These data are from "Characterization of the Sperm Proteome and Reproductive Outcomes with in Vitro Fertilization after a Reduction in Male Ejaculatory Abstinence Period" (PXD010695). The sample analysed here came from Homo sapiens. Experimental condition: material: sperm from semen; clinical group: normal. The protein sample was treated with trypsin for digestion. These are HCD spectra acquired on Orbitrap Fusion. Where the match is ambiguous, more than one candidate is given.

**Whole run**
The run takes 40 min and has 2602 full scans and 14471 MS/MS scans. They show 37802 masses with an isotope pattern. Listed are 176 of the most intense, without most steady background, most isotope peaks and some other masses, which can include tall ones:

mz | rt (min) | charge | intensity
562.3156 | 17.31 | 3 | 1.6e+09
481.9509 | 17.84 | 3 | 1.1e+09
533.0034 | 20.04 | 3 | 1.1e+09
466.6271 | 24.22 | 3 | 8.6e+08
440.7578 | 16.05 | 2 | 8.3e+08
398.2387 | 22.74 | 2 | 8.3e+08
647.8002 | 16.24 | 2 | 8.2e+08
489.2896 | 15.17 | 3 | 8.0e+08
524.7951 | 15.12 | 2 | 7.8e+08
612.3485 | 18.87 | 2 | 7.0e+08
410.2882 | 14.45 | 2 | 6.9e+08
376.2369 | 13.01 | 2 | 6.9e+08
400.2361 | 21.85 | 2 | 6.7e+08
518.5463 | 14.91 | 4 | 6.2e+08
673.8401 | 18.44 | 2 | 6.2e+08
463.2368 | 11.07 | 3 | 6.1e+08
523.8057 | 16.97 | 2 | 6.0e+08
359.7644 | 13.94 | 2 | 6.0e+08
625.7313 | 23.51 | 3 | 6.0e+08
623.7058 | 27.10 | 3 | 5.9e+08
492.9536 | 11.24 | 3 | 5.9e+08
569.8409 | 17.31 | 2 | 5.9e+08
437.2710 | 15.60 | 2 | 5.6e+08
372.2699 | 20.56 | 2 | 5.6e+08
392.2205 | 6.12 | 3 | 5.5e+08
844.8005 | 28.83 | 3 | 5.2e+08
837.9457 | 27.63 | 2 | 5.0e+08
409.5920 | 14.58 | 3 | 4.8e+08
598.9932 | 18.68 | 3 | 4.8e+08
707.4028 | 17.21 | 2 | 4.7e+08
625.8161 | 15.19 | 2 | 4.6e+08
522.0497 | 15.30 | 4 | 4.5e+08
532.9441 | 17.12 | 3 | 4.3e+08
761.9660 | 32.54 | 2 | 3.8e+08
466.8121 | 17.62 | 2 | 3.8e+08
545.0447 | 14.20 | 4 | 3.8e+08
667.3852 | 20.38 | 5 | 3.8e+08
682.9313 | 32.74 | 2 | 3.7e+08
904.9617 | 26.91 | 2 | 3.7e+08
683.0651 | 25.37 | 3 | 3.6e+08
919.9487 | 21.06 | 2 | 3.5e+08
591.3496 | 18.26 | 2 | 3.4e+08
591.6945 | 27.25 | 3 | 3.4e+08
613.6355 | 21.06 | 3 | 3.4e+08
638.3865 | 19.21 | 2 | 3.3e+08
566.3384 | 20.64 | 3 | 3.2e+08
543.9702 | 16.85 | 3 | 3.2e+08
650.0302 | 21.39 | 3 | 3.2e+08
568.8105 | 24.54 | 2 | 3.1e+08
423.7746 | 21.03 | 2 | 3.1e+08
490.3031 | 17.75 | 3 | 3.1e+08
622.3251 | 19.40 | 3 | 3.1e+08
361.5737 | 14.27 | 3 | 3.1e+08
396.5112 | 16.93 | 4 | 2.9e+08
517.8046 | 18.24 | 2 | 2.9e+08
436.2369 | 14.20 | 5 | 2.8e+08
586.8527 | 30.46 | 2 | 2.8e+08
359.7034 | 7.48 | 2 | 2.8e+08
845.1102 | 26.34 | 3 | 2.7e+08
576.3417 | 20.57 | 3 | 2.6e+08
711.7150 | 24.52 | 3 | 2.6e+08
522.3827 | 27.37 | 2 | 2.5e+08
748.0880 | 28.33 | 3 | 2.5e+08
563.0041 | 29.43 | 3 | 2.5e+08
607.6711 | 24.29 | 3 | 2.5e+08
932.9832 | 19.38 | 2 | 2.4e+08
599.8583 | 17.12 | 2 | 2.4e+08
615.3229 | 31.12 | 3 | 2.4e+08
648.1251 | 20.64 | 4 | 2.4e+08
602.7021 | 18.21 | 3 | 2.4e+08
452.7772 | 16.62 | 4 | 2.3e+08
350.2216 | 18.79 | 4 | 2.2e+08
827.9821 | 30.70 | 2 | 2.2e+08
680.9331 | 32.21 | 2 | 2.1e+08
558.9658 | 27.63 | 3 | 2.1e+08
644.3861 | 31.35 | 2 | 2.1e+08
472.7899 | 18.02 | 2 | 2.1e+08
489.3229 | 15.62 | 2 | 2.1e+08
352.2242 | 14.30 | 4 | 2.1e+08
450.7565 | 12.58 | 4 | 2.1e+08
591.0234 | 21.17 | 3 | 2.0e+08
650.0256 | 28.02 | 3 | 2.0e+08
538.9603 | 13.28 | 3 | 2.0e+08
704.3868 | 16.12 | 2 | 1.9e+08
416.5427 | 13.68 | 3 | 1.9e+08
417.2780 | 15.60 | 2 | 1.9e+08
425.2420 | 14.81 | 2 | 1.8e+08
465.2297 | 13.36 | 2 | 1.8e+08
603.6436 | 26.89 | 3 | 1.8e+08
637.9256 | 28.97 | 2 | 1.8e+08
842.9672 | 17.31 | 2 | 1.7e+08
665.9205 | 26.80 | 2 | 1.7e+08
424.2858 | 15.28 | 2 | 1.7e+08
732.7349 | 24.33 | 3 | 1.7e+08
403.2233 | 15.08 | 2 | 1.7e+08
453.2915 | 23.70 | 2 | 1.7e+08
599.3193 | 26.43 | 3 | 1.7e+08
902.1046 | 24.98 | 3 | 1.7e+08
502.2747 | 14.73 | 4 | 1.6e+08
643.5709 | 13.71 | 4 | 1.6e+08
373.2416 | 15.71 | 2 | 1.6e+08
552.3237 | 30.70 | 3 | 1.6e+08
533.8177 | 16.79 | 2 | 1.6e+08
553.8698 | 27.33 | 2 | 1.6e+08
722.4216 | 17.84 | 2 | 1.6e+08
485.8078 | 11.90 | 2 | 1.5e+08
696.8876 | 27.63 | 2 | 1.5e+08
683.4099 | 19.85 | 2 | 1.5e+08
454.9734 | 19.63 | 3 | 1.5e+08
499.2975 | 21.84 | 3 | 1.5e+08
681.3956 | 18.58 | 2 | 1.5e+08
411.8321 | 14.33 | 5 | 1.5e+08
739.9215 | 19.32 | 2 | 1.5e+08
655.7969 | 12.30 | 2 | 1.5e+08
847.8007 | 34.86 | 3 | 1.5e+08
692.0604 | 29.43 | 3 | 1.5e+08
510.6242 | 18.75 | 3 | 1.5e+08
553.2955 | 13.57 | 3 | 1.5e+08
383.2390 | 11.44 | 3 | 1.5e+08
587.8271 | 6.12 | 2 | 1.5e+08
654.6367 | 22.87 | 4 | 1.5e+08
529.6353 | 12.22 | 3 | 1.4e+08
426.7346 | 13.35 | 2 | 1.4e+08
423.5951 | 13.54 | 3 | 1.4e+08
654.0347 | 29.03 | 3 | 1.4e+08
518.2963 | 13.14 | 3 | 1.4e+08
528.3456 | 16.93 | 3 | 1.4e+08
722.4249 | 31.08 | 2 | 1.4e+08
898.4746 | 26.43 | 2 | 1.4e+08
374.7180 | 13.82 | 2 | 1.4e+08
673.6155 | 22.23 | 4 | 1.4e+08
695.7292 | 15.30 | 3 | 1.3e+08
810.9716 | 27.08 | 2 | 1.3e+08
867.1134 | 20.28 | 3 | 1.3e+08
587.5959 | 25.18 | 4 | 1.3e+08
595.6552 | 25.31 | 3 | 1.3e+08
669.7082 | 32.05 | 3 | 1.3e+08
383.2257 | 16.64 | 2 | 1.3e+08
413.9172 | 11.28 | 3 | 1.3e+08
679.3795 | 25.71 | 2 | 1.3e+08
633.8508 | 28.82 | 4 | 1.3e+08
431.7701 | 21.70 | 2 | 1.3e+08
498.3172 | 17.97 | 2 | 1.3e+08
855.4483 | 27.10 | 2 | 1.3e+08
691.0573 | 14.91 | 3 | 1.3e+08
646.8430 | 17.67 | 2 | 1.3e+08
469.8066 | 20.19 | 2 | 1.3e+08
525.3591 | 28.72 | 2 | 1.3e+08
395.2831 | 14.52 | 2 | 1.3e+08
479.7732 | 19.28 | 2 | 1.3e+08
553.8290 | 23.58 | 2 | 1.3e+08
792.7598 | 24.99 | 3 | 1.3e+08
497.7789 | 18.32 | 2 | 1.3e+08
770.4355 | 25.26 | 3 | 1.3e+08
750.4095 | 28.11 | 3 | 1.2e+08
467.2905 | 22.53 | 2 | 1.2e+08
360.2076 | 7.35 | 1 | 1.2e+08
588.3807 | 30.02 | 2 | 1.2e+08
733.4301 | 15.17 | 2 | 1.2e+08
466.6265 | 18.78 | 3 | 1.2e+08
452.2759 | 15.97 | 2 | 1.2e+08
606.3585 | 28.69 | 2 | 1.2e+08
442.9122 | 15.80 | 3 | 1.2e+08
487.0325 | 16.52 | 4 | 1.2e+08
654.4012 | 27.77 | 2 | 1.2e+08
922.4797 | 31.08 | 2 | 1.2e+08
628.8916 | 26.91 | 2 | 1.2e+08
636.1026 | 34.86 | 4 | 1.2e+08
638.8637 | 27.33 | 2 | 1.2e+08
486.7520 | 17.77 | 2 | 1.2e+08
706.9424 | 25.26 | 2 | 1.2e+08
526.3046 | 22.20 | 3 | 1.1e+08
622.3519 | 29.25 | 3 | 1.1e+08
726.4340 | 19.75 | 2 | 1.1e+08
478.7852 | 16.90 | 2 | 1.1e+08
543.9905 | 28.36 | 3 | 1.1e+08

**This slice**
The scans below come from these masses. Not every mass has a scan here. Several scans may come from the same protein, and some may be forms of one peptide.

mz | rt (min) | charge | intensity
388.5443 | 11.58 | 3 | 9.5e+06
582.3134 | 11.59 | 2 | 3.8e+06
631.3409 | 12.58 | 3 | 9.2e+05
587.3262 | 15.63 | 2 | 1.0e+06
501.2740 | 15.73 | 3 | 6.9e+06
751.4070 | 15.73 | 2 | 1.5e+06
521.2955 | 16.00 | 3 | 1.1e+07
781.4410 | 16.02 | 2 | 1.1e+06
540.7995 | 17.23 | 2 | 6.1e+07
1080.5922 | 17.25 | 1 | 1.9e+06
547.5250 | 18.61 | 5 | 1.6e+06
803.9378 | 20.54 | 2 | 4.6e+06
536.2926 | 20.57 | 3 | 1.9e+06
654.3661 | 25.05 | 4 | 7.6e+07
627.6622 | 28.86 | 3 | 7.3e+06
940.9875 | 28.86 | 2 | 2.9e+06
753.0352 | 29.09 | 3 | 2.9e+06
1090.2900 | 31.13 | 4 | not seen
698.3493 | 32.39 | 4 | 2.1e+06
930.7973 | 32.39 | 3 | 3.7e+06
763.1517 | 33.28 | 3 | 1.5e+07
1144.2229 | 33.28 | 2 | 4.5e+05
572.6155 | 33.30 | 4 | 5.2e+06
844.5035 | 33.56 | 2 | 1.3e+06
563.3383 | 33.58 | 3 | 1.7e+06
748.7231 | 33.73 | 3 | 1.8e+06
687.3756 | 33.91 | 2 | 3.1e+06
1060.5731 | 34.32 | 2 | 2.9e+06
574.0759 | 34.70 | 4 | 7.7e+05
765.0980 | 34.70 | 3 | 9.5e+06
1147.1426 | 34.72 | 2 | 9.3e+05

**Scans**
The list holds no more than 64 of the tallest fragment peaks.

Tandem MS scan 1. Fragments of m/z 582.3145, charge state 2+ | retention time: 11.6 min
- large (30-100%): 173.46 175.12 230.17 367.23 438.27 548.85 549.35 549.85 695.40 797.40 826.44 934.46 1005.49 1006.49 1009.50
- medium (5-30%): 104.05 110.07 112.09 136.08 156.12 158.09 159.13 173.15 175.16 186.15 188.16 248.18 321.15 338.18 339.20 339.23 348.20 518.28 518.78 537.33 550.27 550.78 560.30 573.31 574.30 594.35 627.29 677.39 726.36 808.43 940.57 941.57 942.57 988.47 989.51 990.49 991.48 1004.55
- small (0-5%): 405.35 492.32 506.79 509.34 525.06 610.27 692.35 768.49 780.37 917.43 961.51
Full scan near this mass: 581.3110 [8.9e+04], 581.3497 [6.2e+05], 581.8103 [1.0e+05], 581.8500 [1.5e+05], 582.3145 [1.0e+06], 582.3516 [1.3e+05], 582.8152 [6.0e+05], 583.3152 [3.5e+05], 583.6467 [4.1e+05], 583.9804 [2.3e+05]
Best candidate: (tmt)-HAVGTMYR 99%
Assigned peaks: 104.05 immonium M, 110.07 immonium H, 112.09 immonium R-NH3, 136.08 immonium Y, 158.09 y1-NH3, 175.12 y1, 230.17 intact tag, 321.15 y2-NH3, 338.18 y2, 339.20 b5-H2O 2+, 339.23 a1, 348.20 b5 2+, 367.23 b1, 438.27 b2, 509.34 a3, 537.33 b3, 573.31 p-H2O 2+, 594.35 b4, 610.27 y5-NH3, 627.29 y5, 677.39 b5-H2O, 695.40 b5, 726.36 y6, 780.37 y7-NH3, 797.40 y7, 808.43 b6-H2O, 826.44 b6, 961.51 a7, 989.51 b7

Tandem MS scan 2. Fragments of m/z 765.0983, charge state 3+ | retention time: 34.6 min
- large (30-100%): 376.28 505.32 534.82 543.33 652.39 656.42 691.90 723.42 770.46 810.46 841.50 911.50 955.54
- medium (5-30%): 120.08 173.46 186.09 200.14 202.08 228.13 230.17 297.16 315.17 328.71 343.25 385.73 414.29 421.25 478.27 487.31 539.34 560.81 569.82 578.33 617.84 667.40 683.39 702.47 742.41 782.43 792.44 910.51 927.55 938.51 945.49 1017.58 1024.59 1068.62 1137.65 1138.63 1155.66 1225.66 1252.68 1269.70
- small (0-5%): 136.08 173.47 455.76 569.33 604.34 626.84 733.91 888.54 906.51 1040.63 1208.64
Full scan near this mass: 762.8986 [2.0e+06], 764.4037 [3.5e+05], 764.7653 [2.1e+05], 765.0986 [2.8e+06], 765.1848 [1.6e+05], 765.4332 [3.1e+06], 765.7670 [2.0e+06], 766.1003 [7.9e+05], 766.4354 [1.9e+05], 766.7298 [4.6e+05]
Best candidate: (tmt)-IAELNANLSNLTSAFEK(tmt) 99%
Assigned peaks: 120.08 immonium F, 186.09 NA internal, 200.14 LN-CO internal, 202.08 SN internal, 228.13 LN internal, 230.17 intact tag, 297.16 NLS-H2O internal, 315.17 NLS internal, 343.25 b1, 376.28 y1, 414.29 b2, 487.31 y2-H2O, 505.32 y2, 543.33 b3, 560.81 y8-H2O 2+, 569.82 y8 2+, 652.39 y3, 656.42 b4, 723.42 y4, 770.46 b5, 792.44 y5-H2O, 810.46 y5, 841.50 b6, 911.50 y6, 927.55 a7, 938.51 b7-NH3, 955.54 b7, 1024.59 y7, 1040.63 a8, 1068.62 b8, 1137.65 b9-H2O, 1138.63 y8, 1155.66 b9, 1208.64 y9-NH3, 1225.66 y9, 1252.68 b10-NH3, 1269.70 b10

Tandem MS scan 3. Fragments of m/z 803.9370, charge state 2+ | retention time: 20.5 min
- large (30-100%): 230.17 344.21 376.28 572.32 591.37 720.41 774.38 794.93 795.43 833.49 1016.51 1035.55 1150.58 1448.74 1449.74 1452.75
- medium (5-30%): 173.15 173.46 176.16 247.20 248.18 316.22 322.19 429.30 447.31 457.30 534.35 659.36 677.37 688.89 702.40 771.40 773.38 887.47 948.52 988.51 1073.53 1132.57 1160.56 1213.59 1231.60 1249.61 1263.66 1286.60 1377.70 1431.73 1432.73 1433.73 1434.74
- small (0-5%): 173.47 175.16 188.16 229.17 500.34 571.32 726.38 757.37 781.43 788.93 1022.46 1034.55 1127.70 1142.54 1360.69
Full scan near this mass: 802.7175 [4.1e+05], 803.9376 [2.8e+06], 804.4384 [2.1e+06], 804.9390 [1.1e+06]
Best candidate: (tmt)-NLDSDIEGSAK(tmt) 99%
Assigned peaks: 230.17 intact tag, 316.22 a1, 344.21 b1, 376.28 y1, 429.30 a2, 447.31 y2, 457.30 b2, 534.35 y3, 572.32 b3, 591.37 y4, 659.36 b4, 702.40 y5-H2O, 720.41 y5, 774.38 b5, 794.93 p-H2O 2+, 795.43 p-NH3 2+, 833.49 y6, 887.47 b6, 948.52 y7, 988.51 a7, 1016.51 b7, 1035.55 y8, 1073.53 b8, 1132.57 y9-H2O, 1142.54 b9-H2O, 1150.58 y9, 1160.56 b9, 1213.59 b10-H2O, 1231.60 b10, 1263.66 y10

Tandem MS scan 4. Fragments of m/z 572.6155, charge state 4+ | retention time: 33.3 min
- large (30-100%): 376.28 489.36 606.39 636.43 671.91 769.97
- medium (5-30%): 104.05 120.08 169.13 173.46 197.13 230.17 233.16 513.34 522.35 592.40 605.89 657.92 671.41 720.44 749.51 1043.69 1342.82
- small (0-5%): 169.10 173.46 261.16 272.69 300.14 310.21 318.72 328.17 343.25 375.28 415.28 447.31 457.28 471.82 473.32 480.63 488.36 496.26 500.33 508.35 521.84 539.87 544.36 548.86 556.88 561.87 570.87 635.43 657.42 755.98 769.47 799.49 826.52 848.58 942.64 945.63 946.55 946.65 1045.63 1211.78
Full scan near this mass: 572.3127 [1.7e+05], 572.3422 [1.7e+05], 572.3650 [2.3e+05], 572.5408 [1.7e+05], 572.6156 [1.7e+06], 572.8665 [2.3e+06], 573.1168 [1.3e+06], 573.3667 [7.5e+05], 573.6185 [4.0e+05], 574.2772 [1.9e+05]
Best candidate: (tmt)-LK(tmt)ELTPAMPVIFIK(tmt) 99%
Assigned peaks: 104.05 immonium M, 120.08 immonium F, 169.10 PA internal, 169.13 PV-CO internal, 197.13 PV internal, 230.17 intact tag, 233.16 IF-CO internal, 261.16 IF internal, 300.14 PAM internal, 310.21 PVI internal, 318.72 y3 2+, 328.17 MPV internal, 343.25 b1, 376.28 y1, 415.28 b3 2+, 457.28 PVIF internal, 471.82 b4 2+, 473.32 y6 2+, 489.36 y2, 496.26 PAMPV internal, 513.34 b5-H2O 2+, 522.35 b5 2+, 561.87 b6-H2O 2+, 570.87 b6 2+, 606.39 b7 2+, 636.43 y3, 671.91 b8 2+, 720.44 b9 2+, 749.51 y4, 769.97 b10 2+, 826.52 b11 2+, 848.58 y5, 942.64 b4, 945.63 y6, 1043.69 b5, 1211.78 b7, 1342.82 b8

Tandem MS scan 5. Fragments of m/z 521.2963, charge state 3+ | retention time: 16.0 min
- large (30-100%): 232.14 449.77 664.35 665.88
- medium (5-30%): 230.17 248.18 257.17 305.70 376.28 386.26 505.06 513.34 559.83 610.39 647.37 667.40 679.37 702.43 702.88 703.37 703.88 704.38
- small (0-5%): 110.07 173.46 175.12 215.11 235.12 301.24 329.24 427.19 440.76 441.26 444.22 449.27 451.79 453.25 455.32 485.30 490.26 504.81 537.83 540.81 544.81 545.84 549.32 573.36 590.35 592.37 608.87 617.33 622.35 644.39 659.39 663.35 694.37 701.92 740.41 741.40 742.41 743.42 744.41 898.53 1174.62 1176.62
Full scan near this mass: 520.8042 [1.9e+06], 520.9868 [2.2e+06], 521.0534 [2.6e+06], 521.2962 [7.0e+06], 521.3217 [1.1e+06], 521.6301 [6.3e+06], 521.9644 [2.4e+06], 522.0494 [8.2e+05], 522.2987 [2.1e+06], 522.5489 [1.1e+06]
Best candidate: (tmt)-VGYDPK(tmt)PDGR 99%
Assigned peaks: 175.12 y1, 215.11 y2-NH3, 230.17 intact tag, 232.14 y2, 301.24 a1, 329.24 b1, 386.26 b2, 427.19 y4-NH3, 440.76 y6-H2O 2+, 441.26 y6-NH3 2+, 444.22 y4, 449.77 y6 2+, 455.32 PK(tmt) internal, 549.32 b3, 559.83 b6 2+, 617.33 y9 2+, 664.35 b4, 665.88 b8 2+, 667.40 DPK(tmt)P internal, 898.53 y6, 1176.62 y8

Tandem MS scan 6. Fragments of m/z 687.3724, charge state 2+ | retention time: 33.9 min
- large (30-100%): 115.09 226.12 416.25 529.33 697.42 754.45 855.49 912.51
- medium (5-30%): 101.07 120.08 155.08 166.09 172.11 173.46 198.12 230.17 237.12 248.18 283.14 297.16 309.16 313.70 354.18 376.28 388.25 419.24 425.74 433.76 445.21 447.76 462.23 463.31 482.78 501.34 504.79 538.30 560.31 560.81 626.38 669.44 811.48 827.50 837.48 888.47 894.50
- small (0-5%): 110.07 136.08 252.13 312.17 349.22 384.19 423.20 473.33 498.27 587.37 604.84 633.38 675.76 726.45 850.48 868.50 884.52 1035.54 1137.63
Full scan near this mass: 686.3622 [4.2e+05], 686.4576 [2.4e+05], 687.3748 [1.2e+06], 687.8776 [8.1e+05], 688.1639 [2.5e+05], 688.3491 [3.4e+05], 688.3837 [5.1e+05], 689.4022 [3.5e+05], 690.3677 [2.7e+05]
Best candidate: (tmt)-WLPAGTGPQAF 99%
Assigned peaks: 101.07 immonium Q, 120.08 immonium F, 155.08 GP internal, 166.09 y1, 198.12 PQ-CO internal, 226.12 PQ internal, 230.17 intact tag, 237.12 y2, 283.14 GPQ internal, 297.16 PQA internal, 354.18 GPQA internal, 384.19 TGPQ internal, 388.25 a1, 416.25 b1, 445.21 y4-NH3, 462.23 y4, 501.34 a2, 529.33 b2, 626.38 b3, 697.42 b4, 726.45 a5, 754.45 b5, 827.50 a6, 837.48 b6-H2O, 855.49 b6, 884.52 a7, 894.50 b7-H2O, 912.51 b7, 1137.63 b9

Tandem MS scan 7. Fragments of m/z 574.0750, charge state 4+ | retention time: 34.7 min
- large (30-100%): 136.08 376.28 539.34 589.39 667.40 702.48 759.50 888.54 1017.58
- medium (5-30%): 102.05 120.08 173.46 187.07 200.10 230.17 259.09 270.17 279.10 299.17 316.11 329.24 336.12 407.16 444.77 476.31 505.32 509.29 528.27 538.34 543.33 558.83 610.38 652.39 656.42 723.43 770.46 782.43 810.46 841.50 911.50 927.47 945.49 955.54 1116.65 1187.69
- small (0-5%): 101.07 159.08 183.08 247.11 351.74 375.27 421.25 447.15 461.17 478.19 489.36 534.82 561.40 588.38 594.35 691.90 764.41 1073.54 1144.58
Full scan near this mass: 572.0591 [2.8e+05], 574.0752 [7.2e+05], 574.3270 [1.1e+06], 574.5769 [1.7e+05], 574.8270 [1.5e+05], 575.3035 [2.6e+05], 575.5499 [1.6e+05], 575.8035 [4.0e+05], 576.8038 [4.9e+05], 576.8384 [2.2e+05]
Same neutral mass as scan 2, in a different charge state and at about the same time. Recurring here: scan 2's b6, b7, y1, y2, y3, y4, y5 and y6.
Best candidate: (tmt)-IAELNANLSNLTSAFEK(tmt) 99%
Assigned peaks: 102.05 immonium E, 120.08 immonium F, 230.17 intact tag, 299.17 LNA internal, 376.28 y1, 505.32 y2, 543.33 b3, 652.39 y3, 656.42 b4, 723.43 y4, 770.46 b5, 810.46 y5, 841.50 b6, 911.50 y6, 955.54 b7

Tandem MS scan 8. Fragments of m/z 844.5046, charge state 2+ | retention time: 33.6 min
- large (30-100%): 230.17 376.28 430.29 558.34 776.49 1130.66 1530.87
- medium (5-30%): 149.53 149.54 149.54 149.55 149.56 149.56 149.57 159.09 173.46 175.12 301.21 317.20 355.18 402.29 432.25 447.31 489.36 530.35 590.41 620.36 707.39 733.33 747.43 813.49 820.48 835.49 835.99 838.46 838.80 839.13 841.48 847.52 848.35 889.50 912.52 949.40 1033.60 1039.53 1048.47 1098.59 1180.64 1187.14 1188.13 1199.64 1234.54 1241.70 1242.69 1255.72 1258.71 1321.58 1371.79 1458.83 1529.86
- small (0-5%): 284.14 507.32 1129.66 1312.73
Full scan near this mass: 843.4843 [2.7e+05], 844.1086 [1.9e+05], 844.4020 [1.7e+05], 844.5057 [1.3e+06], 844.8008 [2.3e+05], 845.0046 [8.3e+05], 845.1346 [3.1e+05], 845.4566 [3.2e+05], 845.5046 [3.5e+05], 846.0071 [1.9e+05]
Best candidate: (tmt)-SLQPWAWTLK(tmt) 90%
Assigned peaks: 159.09 immonium W, 230.17 intact tag, 284.14 PW internal, 317.20 b1, 355.18 PWA internal, 376.28 y1, 402.29 a2, 430.29 b2, 489.36 y2, 530.35 a3, 558.34 b3, 590.41 y3, 776.49 y4, 813.49 a5, 835.49 p-H2O 2+, 835.99 p-NH3 2+, 841.48 b5, 847.52 y5, 912.52 b6, 1033.60 y6, 1098.59 b7, 1130.66 y7, 1199.64 b8, 1258.71 y8, 1312.73 b9, 1371.79 y9

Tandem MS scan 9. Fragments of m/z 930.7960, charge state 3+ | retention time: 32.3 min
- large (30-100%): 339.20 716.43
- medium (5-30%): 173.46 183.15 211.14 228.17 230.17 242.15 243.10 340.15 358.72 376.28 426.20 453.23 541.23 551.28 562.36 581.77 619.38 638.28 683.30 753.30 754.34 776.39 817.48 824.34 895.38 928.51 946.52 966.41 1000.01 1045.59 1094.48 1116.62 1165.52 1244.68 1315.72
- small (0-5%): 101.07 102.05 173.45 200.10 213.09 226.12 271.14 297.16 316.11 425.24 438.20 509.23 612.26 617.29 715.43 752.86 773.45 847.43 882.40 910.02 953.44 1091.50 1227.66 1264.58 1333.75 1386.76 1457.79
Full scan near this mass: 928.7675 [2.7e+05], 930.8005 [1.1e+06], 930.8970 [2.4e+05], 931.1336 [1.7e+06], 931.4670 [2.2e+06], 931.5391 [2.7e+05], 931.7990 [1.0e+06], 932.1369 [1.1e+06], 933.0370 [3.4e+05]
Best candidate: (ac)-AEPLQPDPGAAEDAAAQAVETPGWK(tmt) 99%
Assigned peaks: 101.07 immonium Q, 102.05 immonium E, 183.15 PL-CO internal, 200.10 AQ internal, 211.14 PL internal, 213.09 PD internal, 226.12 QP internal, 230.17 intact tag, 242.15 LQ internal, 243.10 b2, 271.14 AAQ internal, 297.16 PGAA internal, 316.11 AED internal, 339.20 PLQ internal, 340.15 b3, 358.72 y4 2+, 376.28 y1, 425.24 a4, 426.20 PGAAE internal, 438.20 QPDP internal, 453.23 b4, 509.23 PDPGAA internal, 541.23 PGAAED internal, 551.28 PLQPD internal, 562.36 y2, 619.38 y3, 716.43 y4, 817.48 y5, 928.51 y6-H2O, 946.52 y6, 1045.59 y7, 1116.62 y8, 1227.66 y9-NH3, 1244.68 y9, 1315.72 y10, 1386.76 y11, 1457.79 y12

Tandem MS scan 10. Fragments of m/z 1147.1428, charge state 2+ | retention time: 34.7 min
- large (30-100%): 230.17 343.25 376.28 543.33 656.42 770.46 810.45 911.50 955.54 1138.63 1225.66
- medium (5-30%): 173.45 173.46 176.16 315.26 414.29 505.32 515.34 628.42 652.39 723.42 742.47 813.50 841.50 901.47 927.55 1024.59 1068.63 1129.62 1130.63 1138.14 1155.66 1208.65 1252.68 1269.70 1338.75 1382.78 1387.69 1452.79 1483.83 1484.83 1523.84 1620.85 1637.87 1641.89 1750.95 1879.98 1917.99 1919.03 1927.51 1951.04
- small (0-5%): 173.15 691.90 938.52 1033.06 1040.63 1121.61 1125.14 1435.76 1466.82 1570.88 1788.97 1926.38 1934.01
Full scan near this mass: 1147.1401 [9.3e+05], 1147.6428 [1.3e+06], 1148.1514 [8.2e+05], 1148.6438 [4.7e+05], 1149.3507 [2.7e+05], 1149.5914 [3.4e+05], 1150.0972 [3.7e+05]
Same neutral mass as scan 7, in a different charge state and at about the same time. Recurring here: scan 7's b6, b7, y1, y2, y3, y4, y5 and y6.
Best candidate: (tmt)-IAELNANLSNLTSAFEK(tmt) 99%
Assigned peaks: 230.17 intact tag, 315.26 a1, 343.25 b1, 376.28 y1, 414.29 b2, 505.32 y2, 515.34 a3, 543.33 b3, 628.42 a4, 652.39 y3, 656.42 b4, 723.42 y4, 742.47 a5, 770.46 b5, 810.45 y5, 813.50 a6, 841.50 b6, 911.50 y6, 927.55 a7, 938.52 b7-NH3, 955.54 b7, 1024.59 y7, 1040.63 a8, 1068.63 b8, 1121.61 y8-NH3, 1138.14 p-H2O 2+, 1138.63 y8, 1155.66 b9, 1225.66 y9, 1252.68 b10-NH3, 1269.70 b10, 1338.75 y10, 1382.78 b11, 1435.76 y11-NH3, 1452.79 y11, 1466.82 b12-NH3, 1483.83 b12, 1484.83 b12 isotope, 1523.84 y12, 1620.85 y13-NH3, 1637.87 y13, 1641.89 b14, 1750.95 y14, 1788.97 b15, 1934.01 y16-NH3, 1951.04 y16

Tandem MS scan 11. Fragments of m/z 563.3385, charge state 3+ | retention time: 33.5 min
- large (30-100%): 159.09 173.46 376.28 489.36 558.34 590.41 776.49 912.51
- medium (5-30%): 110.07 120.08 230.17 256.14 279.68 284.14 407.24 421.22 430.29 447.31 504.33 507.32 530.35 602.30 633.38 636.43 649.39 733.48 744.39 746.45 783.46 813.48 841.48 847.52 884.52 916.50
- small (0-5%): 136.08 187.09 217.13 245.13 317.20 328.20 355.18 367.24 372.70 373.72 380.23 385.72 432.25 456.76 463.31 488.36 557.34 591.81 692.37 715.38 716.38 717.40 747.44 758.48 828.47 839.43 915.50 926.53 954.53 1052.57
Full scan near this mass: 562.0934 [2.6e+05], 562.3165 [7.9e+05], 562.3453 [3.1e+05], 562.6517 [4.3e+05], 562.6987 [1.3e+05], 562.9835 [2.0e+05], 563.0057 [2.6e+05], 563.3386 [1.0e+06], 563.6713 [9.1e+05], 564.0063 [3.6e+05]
Same neutral mass as scan 8, at another charge and at about the same time. The peaks in common include scan 8's b3, b5, b6, y1, y2, y3, y4 and y5.
Best candidate: (tmt)-SLQPWAWTLK(tmt) 99%
Assigned peaks: 159.09 immonium W, 230.17 intact tag, 256.14 PW-CO internal, 284.14 PW internal, 317.20 b1, 355.18 PWA internal, 376.28 y1, 380.23 y4-NH3 2+, 430.29 b2, 489.36 y2, 530.35 a3, 558.34 b3, 590.41 y3, 758.48 y4-H2O, 776.49 y4, 813.48 a5, 841.48 b5, 847.52 y5, 884.52 a6, 912.51 b6

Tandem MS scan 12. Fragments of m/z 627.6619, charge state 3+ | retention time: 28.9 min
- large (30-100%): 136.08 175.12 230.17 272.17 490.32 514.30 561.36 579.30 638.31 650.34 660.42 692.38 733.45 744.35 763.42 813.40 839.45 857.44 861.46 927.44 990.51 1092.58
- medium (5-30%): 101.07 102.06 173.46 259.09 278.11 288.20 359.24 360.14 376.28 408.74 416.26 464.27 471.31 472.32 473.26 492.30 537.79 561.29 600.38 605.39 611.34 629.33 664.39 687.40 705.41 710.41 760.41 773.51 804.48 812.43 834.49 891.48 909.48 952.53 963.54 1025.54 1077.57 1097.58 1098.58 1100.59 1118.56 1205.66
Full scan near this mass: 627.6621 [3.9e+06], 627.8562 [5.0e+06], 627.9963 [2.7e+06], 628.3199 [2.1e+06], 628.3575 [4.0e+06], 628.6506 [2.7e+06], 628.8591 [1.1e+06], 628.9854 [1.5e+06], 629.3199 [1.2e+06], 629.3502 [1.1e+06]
Best candidate: (tmt)-DFSLAQETC(cam)QLAIR 99%
Assigned peaks: 101.07 immonium Q, 102.06 immonium E, 175.12 y1, 230.17 intact tag, 288.20 y2, 359.24 y3, 464.27 a2, 472.32 y4, 561.29 b3-H2O, 579.30 b3, 600.38 y5, 664.39 a4, 692.38 b4, 760.41 y6, 763.42 b5, 861.46 y7, 891.48 b6, 990.51 y8, 1118.56 y9

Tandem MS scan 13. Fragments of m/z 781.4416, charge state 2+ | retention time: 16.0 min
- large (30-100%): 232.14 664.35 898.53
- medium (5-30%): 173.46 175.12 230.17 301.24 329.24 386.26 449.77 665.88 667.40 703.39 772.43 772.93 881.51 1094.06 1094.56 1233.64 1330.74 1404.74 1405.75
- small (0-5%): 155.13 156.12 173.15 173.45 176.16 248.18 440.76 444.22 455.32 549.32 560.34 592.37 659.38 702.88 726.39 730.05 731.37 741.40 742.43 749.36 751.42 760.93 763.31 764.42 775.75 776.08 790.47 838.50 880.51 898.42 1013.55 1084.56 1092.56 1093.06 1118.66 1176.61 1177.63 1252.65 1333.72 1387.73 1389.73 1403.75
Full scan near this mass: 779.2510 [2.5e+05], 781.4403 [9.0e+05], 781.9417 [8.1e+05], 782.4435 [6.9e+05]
The same neutral mass as scan 5, at another charge and at about the same time. Shared peaks include that scan's b4, b8 2+, y1, y2, y4, y6, y6 2+ and y8.
Best candidate: (tmt)-VGYDPK(tmt)PDGR 99%
Assigned peaks: 175.12 y1, 230.17 intact tag, 232.14 y2, 301.24 a1, 329.24 b1, 386.26 b2, 444.22 y4, 449.77 y6 2+, 455.32 PK(tmt) internal, 549.32 b3, 664.35 b4, 665.88 b8 2+, 667.40 DPK(tmt)P internal, 772.43 p-H2O 2+, 772.93 p-NH3 2+, 880.51 y6-H2O, 881.51 y6-NH3, 898.53 y6, 1013.55 y7, 1118.66 b6, 1176.61 y8, 1233.64 y9, 1330.74 b8

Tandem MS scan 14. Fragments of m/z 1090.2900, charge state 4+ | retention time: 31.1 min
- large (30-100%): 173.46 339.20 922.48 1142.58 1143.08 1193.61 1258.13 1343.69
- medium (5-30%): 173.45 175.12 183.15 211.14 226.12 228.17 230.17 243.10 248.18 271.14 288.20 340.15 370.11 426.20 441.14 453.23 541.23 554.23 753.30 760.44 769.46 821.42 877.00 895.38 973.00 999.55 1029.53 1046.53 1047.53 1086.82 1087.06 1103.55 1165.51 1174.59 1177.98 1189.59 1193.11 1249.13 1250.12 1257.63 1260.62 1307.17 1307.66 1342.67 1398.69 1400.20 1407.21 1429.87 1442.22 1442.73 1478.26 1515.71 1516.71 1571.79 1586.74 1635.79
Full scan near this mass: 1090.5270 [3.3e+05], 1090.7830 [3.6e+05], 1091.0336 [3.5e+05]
Against scan 9, this peptide measures about 1567.76 Da heavier. The peaks in common include that scan's b2, b3 and b4. Shifted by that mass, divided by the ion's charge: scan 9's y4 2+ to 1142.58 (y19 2+ here).
Best candidate: (ac)-AEPLQPDPGAAEDAAAQAVETPGWK(tmt)APEDAGPQPGSYEIR 90%
Assigned peaks: 175.12 y1, 226.12 PGA internal, 230.17 intact tag, 243.10 b2, 271.14 AAQ internal, 288.20 y2, 339.20 PLQ internal, 340.15 b3, 426.20 PGAAE internal, 453.23 b4, 541.23 PGAAED internal, 769.46 PGWK(tmt)A internal, 821.42 y7, 1046.53 y9, 1047.53 y28 3+, 1103.55 y10, 1142.58 y19 2+, 1143.08 y19 2+ isotope, 1174.59 y11, 1193.11 y20 2+, 1193.61 y20 2+ isotope, 1249.13 y21-NH3 2+, 1257.63 y21 2+, 1307.17 y22 2+, 1307.66 y22 2+ isotope, 1342.67 y23 2+, 1442.22 y25 2+, 1442.73 y25 2+ isotope, 1515.71 y14, 1516.71 y14 isotope, 1586.74 y15

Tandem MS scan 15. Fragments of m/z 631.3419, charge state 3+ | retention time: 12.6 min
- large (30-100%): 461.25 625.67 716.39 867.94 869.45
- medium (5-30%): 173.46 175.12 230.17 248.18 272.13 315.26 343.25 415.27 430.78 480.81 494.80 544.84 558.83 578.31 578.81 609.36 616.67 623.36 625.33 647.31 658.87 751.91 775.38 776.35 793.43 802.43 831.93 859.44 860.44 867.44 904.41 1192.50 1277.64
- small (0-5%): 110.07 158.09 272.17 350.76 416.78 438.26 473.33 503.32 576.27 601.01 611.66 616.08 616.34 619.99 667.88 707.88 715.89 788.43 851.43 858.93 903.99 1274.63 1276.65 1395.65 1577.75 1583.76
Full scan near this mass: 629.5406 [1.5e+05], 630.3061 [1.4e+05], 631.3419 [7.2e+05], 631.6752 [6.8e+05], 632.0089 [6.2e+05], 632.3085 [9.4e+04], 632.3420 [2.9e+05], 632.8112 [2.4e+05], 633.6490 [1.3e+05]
Best candidate: (tmt)-IK(tmt)C(cam)QQEADATNR 99%
Assigned peaks: 158.09 y1-NH3, 175.12 y1, 230.17 intact tag, 272.13 y2-NH3, 315.26 a1, 343.25 b1, 350.76 b2 2+, 430.78 b3 2+, 461.25 y4, 494.80 b4 2+, 558.83 b5 2+, 576.27 y5, 623.36 b6 2+, 625.33 p-H2O 3+, 625.67 p-NH3 3+, 647.31 y6, 658.87 b7 2+, 707.88 b8-NH3 2+, 716.39 b8 2+, 751.91 b9 2+, 775.38 y11 2+, 776.35 y7, 793.43 b10-H2O 2+, 802.43 b10 2+, 904.41 y8, 1192.50 y10

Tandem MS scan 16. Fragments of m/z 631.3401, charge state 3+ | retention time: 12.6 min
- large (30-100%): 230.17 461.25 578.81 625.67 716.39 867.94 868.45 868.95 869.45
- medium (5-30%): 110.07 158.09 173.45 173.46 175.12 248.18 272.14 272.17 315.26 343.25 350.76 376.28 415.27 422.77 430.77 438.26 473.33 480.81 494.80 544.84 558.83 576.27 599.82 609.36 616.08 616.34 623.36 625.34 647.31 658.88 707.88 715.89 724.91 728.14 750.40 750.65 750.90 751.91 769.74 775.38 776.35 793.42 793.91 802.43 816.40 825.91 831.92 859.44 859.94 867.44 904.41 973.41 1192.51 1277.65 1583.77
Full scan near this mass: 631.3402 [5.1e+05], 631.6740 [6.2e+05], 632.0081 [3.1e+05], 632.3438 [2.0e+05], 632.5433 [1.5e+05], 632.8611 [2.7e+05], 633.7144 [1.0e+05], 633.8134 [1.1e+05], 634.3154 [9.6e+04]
Same precursor as scan 15 and at about the same time. Shared peaks include scan 15's y1, y4, y5, y6, y7, y8, y10 and y11 2+.
Best candidate: (tmt)-IK(tmt)C(cam)QQEADATNR 99%
Assigned peaks: 158.09 y1-NH3, 175.12 y1, 230.17 intact tag, 272.14 y2-NH3, 315.26 a1, 343.25 b1, 350.76 b2 2+, 430.77 b3 2+, 461.25 y4, 494.80 b4 2+, 558.83 b5 2+, 576.27 y5, 623.36 b6 2+, 625.34 p-H2O 3+, 625.67 p-NH3 3+, 647.31 y6, 658.88 b7 2+, 707.88 b8-NH3 2+, 716.39 b8 2+, 751.91 b9 2+, 775.38 y11 2+, 776.35 y7, 793.42 b10-H2O 2+, 793.91 b10-NH3 2+, 802.43 b10 2+, 859.44 b11 2+, 859.94 b11 2+ isotope, 904.41 y8, 1192.51 y10

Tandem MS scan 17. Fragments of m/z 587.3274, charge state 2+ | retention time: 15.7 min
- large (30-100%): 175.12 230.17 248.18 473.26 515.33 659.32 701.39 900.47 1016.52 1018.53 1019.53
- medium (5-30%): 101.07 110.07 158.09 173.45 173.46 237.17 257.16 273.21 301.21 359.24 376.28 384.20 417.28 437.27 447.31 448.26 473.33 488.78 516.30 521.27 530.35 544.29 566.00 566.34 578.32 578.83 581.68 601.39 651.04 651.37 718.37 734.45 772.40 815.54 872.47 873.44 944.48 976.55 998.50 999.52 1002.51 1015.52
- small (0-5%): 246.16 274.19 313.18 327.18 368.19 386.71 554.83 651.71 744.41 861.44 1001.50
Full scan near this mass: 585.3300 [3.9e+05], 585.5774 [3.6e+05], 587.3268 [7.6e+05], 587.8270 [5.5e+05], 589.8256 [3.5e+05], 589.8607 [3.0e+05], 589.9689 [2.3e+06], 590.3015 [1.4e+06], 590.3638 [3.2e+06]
Best candidate: (tmt)-AGDADLQVR 99%
Assigned peaks: 101.07 immonium Q, 158.09 y1-NH3, 175.12 y1, 230.17 intact tag, 257.16 y2-NH3, 273.21 a1, 274.19 y2, 301.21 b1, 473.26 b3, 515.33 y4, 516.30 a4, 544.29 b4, 578.32 p-H2O 2+, 578.83 p-H2O 2+ isotope, 659.32 b5, 701.39 y6, 744.41 a6, 772.40 b6, 872.47 a7, 873.44 y8, 900.47 b7, 999.52 b8

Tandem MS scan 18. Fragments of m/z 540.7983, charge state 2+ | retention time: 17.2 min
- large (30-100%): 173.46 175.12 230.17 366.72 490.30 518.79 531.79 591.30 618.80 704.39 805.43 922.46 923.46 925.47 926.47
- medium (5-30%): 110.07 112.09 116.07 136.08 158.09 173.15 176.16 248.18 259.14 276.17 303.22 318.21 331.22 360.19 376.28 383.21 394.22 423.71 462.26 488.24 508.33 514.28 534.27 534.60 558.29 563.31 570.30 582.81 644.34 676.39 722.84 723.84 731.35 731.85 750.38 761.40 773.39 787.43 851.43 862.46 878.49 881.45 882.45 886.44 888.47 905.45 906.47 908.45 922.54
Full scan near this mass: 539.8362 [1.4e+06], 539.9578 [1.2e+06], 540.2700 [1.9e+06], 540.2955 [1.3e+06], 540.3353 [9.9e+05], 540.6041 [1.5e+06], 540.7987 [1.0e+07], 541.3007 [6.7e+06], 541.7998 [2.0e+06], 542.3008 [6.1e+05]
Best candidate: (tmt)-TMELTTR 99%
Assigned peaks: 112.09 immonium R-NH3, 158.09 y1-NH3, 175.12 y1, 230.17 intact tag, 259.14 y2-NH3, 276.17 y2, 303.22 a1, 331.22 b1, 360.19 y3-NH3, 462.26 b2, 490.30 y4, 531.79 p-H2O 2+, 563.31 a3, 591.30 b3, 676.39 a4, 704.39 b4, 750.38 y6, 787.43 b5-H2O, 805.43 b5, 878.49 a6, 888.47 b6-H2O, 906.47 b6

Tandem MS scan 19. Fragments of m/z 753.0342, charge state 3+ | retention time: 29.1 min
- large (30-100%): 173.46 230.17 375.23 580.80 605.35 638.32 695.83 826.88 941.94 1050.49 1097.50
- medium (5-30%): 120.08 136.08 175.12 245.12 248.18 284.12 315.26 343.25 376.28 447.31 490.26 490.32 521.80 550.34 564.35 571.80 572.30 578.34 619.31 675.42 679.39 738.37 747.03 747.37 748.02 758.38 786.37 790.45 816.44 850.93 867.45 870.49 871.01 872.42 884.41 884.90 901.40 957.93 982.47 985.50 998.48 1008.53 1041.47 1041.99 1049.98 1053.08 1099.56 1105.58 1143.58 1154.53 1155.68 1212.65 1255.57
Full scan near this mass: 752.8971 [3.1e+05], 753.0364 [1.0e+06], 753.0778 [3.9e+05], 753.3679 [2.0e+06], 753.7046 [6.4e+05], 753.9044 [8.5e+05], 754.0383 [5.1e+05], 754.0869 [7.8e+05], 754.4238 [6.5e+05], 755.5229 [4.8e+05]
Best candidate: (tmt)-IFDFDDDGTLNREDLSR 99%
Assigned peaks: 120.08 immonium F, 175.12 y1, 230.17 intact tag, 245.12 y2-NH3, 315.26 a1, 343.25 b1, 375.23 y3, 490.26 y4, 490.32 b2, 571.80 y10-H2O 2+, 572.30 y10-NH3 2+, 580.80 y10 2+, 605.35 b3, 619.31 y5, 638.32 y11 2+, 695.83 y12 2+, 747.03 p-H2O 3+, 747.37 p-NH3 3+, 758.38 y6-NH3, 826.88 y14 2+, 867.45 b5, 872.42 y7-NH3, 941.94 b14 2+, 957.93 y16 2+, 982.47 b6, 985.50 y8-NH3, 998.48 b15 2+, 1041.99 b16 2+, 1097.50 b7, 1143.58 y10-NH3, 1154.53 b8, 1255.57 b9

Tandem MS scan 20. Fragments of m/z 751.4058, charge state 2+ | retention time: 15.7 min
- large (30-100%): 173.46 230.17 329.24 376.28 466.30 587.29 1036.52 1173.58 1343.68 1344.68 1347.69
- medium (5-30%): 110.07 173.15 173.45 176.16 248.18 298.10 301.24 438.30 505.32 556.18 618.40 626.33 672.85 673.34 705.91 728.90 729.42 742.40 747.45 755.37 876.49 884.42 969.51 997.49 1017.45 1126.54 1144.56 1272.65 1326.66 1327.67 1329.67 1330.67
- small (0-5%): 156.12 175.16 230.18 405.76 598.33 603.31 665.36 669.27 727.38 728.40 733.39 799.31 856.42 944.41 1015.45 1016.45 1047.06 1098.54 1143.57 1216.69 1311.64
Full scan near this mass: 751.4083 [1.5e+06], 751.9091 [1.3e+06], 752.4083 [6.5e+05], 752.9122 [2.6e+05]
Best candidate: (tmt)-VHC(cam)EELEK(tmt) 99%
Assigned peaks: 110.07 immonium H, 230.17 intact tag, 298.10 HC(cam) internal, 301.24 a1, 329.24 b1, 376.28 y1, 438.30 a2, 466.30 b2, 505.32 y2, 556.18 HC(cam)EE internal, 587.29 y7 2+, 598.33 a3, 618.40 y3, 626.33 b3, 727.38 a4, 742.40 p-H2O 2+, 747.45 y4, 755.37 b4, 856.42 a5, 876.49 y5, 884.42 b5, 969.51 a6, 997.49 b6, 1036.52 y6, 1098.54 a7, 1126.54 b7, 1173.58 y7

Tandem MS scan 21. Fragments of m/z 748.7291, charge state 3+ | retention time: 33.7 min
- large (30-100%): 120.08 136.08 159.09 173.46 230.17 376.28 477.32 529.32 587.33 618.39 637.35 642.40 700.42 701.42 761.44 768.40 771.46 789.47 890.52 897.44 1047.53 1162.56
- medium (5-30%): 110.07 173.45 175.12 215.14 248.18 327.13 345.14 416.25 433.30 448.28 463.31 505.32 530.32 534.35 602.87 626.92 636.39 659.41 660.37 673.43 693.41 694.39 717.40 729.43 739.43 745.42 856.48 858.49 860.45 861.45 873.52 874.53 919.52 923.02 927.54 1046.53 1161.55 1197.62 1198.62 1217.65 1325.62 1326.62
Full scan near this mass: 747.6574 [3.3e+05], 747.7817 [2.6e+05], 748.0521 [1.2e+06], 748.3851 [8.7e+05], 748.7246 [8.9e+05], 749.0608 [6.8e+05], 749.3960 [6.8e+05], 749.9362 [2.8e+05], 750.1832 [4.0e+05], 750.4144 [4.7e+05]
Best candidate: (tmt)-ALDLFTQDTLEMC(cam)TK(tmt) 99%
Assigned peaks: 120.08 immonium F, 230.17 intact tag, 327.13 TQD-H2O internal, 345.14 TQD internal, 376.28 y1, 477.32 y2, 529.32 b3, 637.35 y3, 642.40 b4, 768.40 y4, 771.46 b5-H2O, 789.47 b5, 890.52 b6, 897.44 y5

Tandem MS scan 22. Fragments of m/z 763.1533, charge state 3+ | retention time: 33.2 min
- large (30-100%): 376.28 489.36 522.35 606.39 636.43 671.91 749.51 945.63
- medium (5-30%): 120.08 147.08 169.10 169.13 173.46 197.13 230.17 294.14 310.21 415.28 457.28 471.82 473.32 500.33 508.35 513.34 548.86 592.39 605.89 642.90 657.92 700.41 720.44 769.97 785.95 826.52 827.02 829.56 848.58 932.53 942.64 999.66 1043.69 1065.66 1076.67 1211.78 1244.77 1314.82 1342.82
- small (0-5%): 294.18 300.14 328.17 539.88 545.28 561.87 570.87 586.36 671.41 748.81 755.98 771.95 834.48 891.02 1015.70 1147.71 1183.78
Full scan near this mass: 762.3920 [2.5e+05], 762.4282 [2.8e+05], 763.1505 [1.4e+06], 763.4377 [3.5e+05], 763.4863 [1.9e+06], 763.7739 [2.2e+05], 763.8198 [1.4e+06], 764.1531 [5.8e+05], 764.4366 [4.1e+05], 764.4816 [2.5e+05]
Same neutral mass as scan 4, at another charge and at about the same time. Shared peaks include scan 4's b11 2+, y1, y2, y3, y4, y5, y6 and y6 2+.
Best candidate: (tmt)-LK(tmt)ELTPAMPVIFIK(tmt) 99%
Assigned peaks: 120.08 immonium F, 169.10 PA internal, 169.13 PV-CO internal, 197.13 PV internal, 230.17 intact tag, 300.14 PAM internal, 310.21 PVI internal, 328.17 MPV internal, 376.28 y1, 415.28 b3 2+, 457.28 PVIF internal, 471.82 b4 2+, 473.32 y6 2+, 489.36 y2, 513.34 b5-H2O 2+, 522.35 b5 2+, 561.87 b6-H2O 2+, 570.87 b6 2+, 606.39 b7 2+, 636.43 y3, 671.91 b8 2+, 720.44 b9 2+, 749.51 y4, 769.97 b10 2+, 826.52 b11 2+, 827.02 b11 2+ isotope, 829.56 b3, 848.58 y5, 942.64 b4, 945.63 y6, 1015.70 a5, 1043.69 b5, 1076.67 y7, 1147.71 y8, 1183.78 a7, 1211.78 b7, 1244.77 y9, 1314.82 a8, 1342.82 b8

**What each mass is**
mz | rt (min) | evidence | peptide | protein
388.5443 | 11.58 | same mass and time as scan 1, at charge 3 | (tmt)-HAVGTMYR | SLC25A19
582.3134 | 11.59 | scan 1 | (tmt)-HAVGTMYR | SLC25A19
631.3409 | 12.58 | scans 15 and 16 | (tmt)-IK(tmt)C(cam)QQEADATNR | DNAH17
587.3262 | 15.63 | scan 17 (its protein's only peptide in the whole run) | (tmt)-AGDADLQVR | CHST14 (rests on one peptide)
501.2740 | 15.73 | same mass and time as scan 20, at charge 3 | (tmt)-VHC(cam)EELEK(tmt) | HOOK1
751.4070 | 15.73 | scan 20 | (tmt)-VHC(cam)EELEK(tmt) | HOOK1
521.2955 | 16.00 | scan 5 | (tmt)-VGYDPK(tmt)PDGR | SLC25A19
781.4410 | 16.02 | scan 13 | (tmt)-VGYDPK(tmt)PDGR | SLC25A19
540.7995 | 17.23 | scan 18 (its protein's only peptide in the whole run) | (tmt)-TMELTTR | AQP5 (rests on one peptide)
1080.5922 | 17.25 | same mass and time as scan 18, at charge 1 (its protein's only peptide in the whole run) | (tmt)-TMELTTR | AQP5 (rests on one peptide)
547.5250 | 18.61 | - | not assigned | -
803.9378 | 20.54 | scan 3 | (tmt)-NLDSDIEGSAK(tmt) | DNAH17
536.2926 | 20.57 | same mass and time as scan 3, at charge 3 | (tmt)-NLDSDIEGSAK(tmt) | DNAH17
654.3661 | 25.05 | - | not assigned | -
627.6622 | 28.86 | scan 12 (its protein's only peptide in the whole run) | (tmt)-DFSLAQETC(cam)QLAIR | ODAD2 (rests on one peptide)
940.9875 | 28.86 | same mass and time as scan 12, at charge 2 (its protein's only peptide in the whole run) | (tmt)-DFSLAQETC(cam)QLAIR | ODAD2 (rests on one peptide)
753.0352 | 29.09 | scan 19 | (tmt)-IFDFDDDGTLNREDLSR | CIB1
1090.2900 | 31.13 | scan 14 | (ac)-AEPLQPDPGAAEDAAAQAVETPGWK(tmt)APEDAGPQPGSYEIR | HEBP2
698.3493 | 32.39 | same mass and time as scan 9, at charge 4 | (ac)-AEPLQPDPGAAEDAAAQAVETPGWK(tmt) | HEBP2
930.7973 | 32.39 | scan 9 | (ac)-AEPLQPDPGAAEDAAAQAVETPGWK(tmt) | HEBP2
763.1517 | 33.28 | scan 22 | (tmt)-LK(tmt)ELTPAMPVIFIK(tmt) | DNAH17
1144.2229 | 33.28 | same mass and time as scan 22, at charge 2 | (tmt)-LK(tmt)ELTPAMPVIFIK(tmt) | DNAH17
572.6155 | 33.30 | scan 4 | (tmt)-LK(tmt)ELTPAMPVIFIK(tmt) | DNAH17
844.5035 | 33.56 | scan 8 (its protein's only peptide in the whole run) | (tmt)-SLQPWAWTLK(tmt) | TMC4 (rests on one peptide)
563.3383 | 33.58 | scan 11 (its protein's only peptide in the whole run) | (tmt)-SLQPWAWTLK(tmt) | TMC4 (rests on one peptide)
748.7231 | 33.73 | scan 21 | (tmt)-ALDLFTQDTLEMC(cam)TK(tmt) | DNAH17
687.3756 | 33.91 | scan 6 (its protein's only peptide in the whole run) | (tmt)-WLPAGTGPQAF | VASP (rests on one peptide)
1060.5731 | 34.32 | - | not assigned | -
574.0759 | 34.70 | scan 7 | (tmt)-IAELNANLSNLTSAFEK(tmt) | DNAH17
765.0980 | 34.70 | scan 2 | (tmt)-IAELNANLSNLTSAFEK(tmt) | DNAH17
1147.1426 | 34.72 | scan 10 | (tmt)-IAELNANLSNLTSAFEK(tmt) | DNAH17

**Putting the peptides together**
- Scans 1, 5 and 13: 2 peptides of Mitochondrial thiamine pyrophosphate carrier (SLC25A19, Q9HC21). These scans cover residues 2-11 and 160-167 of its 320 residues.
- Scans 2, 3, 4, 7, 10, 15, 16, 21 and 22: 5 peptides of Dynein axonemal heavy chain 17 (DNAH17, Q9UFH2). These scans cover residues 3286-3302, 3308-3319, 3788-3798, 4005-4019 and 4396-4409 of its 4462 residues.
- Scans 9 and 14: 2 peptides of Heme-binding protein 2 (HEBP2, Q9Y5Z4). These scans cover residues 2-41 of its 205 residues.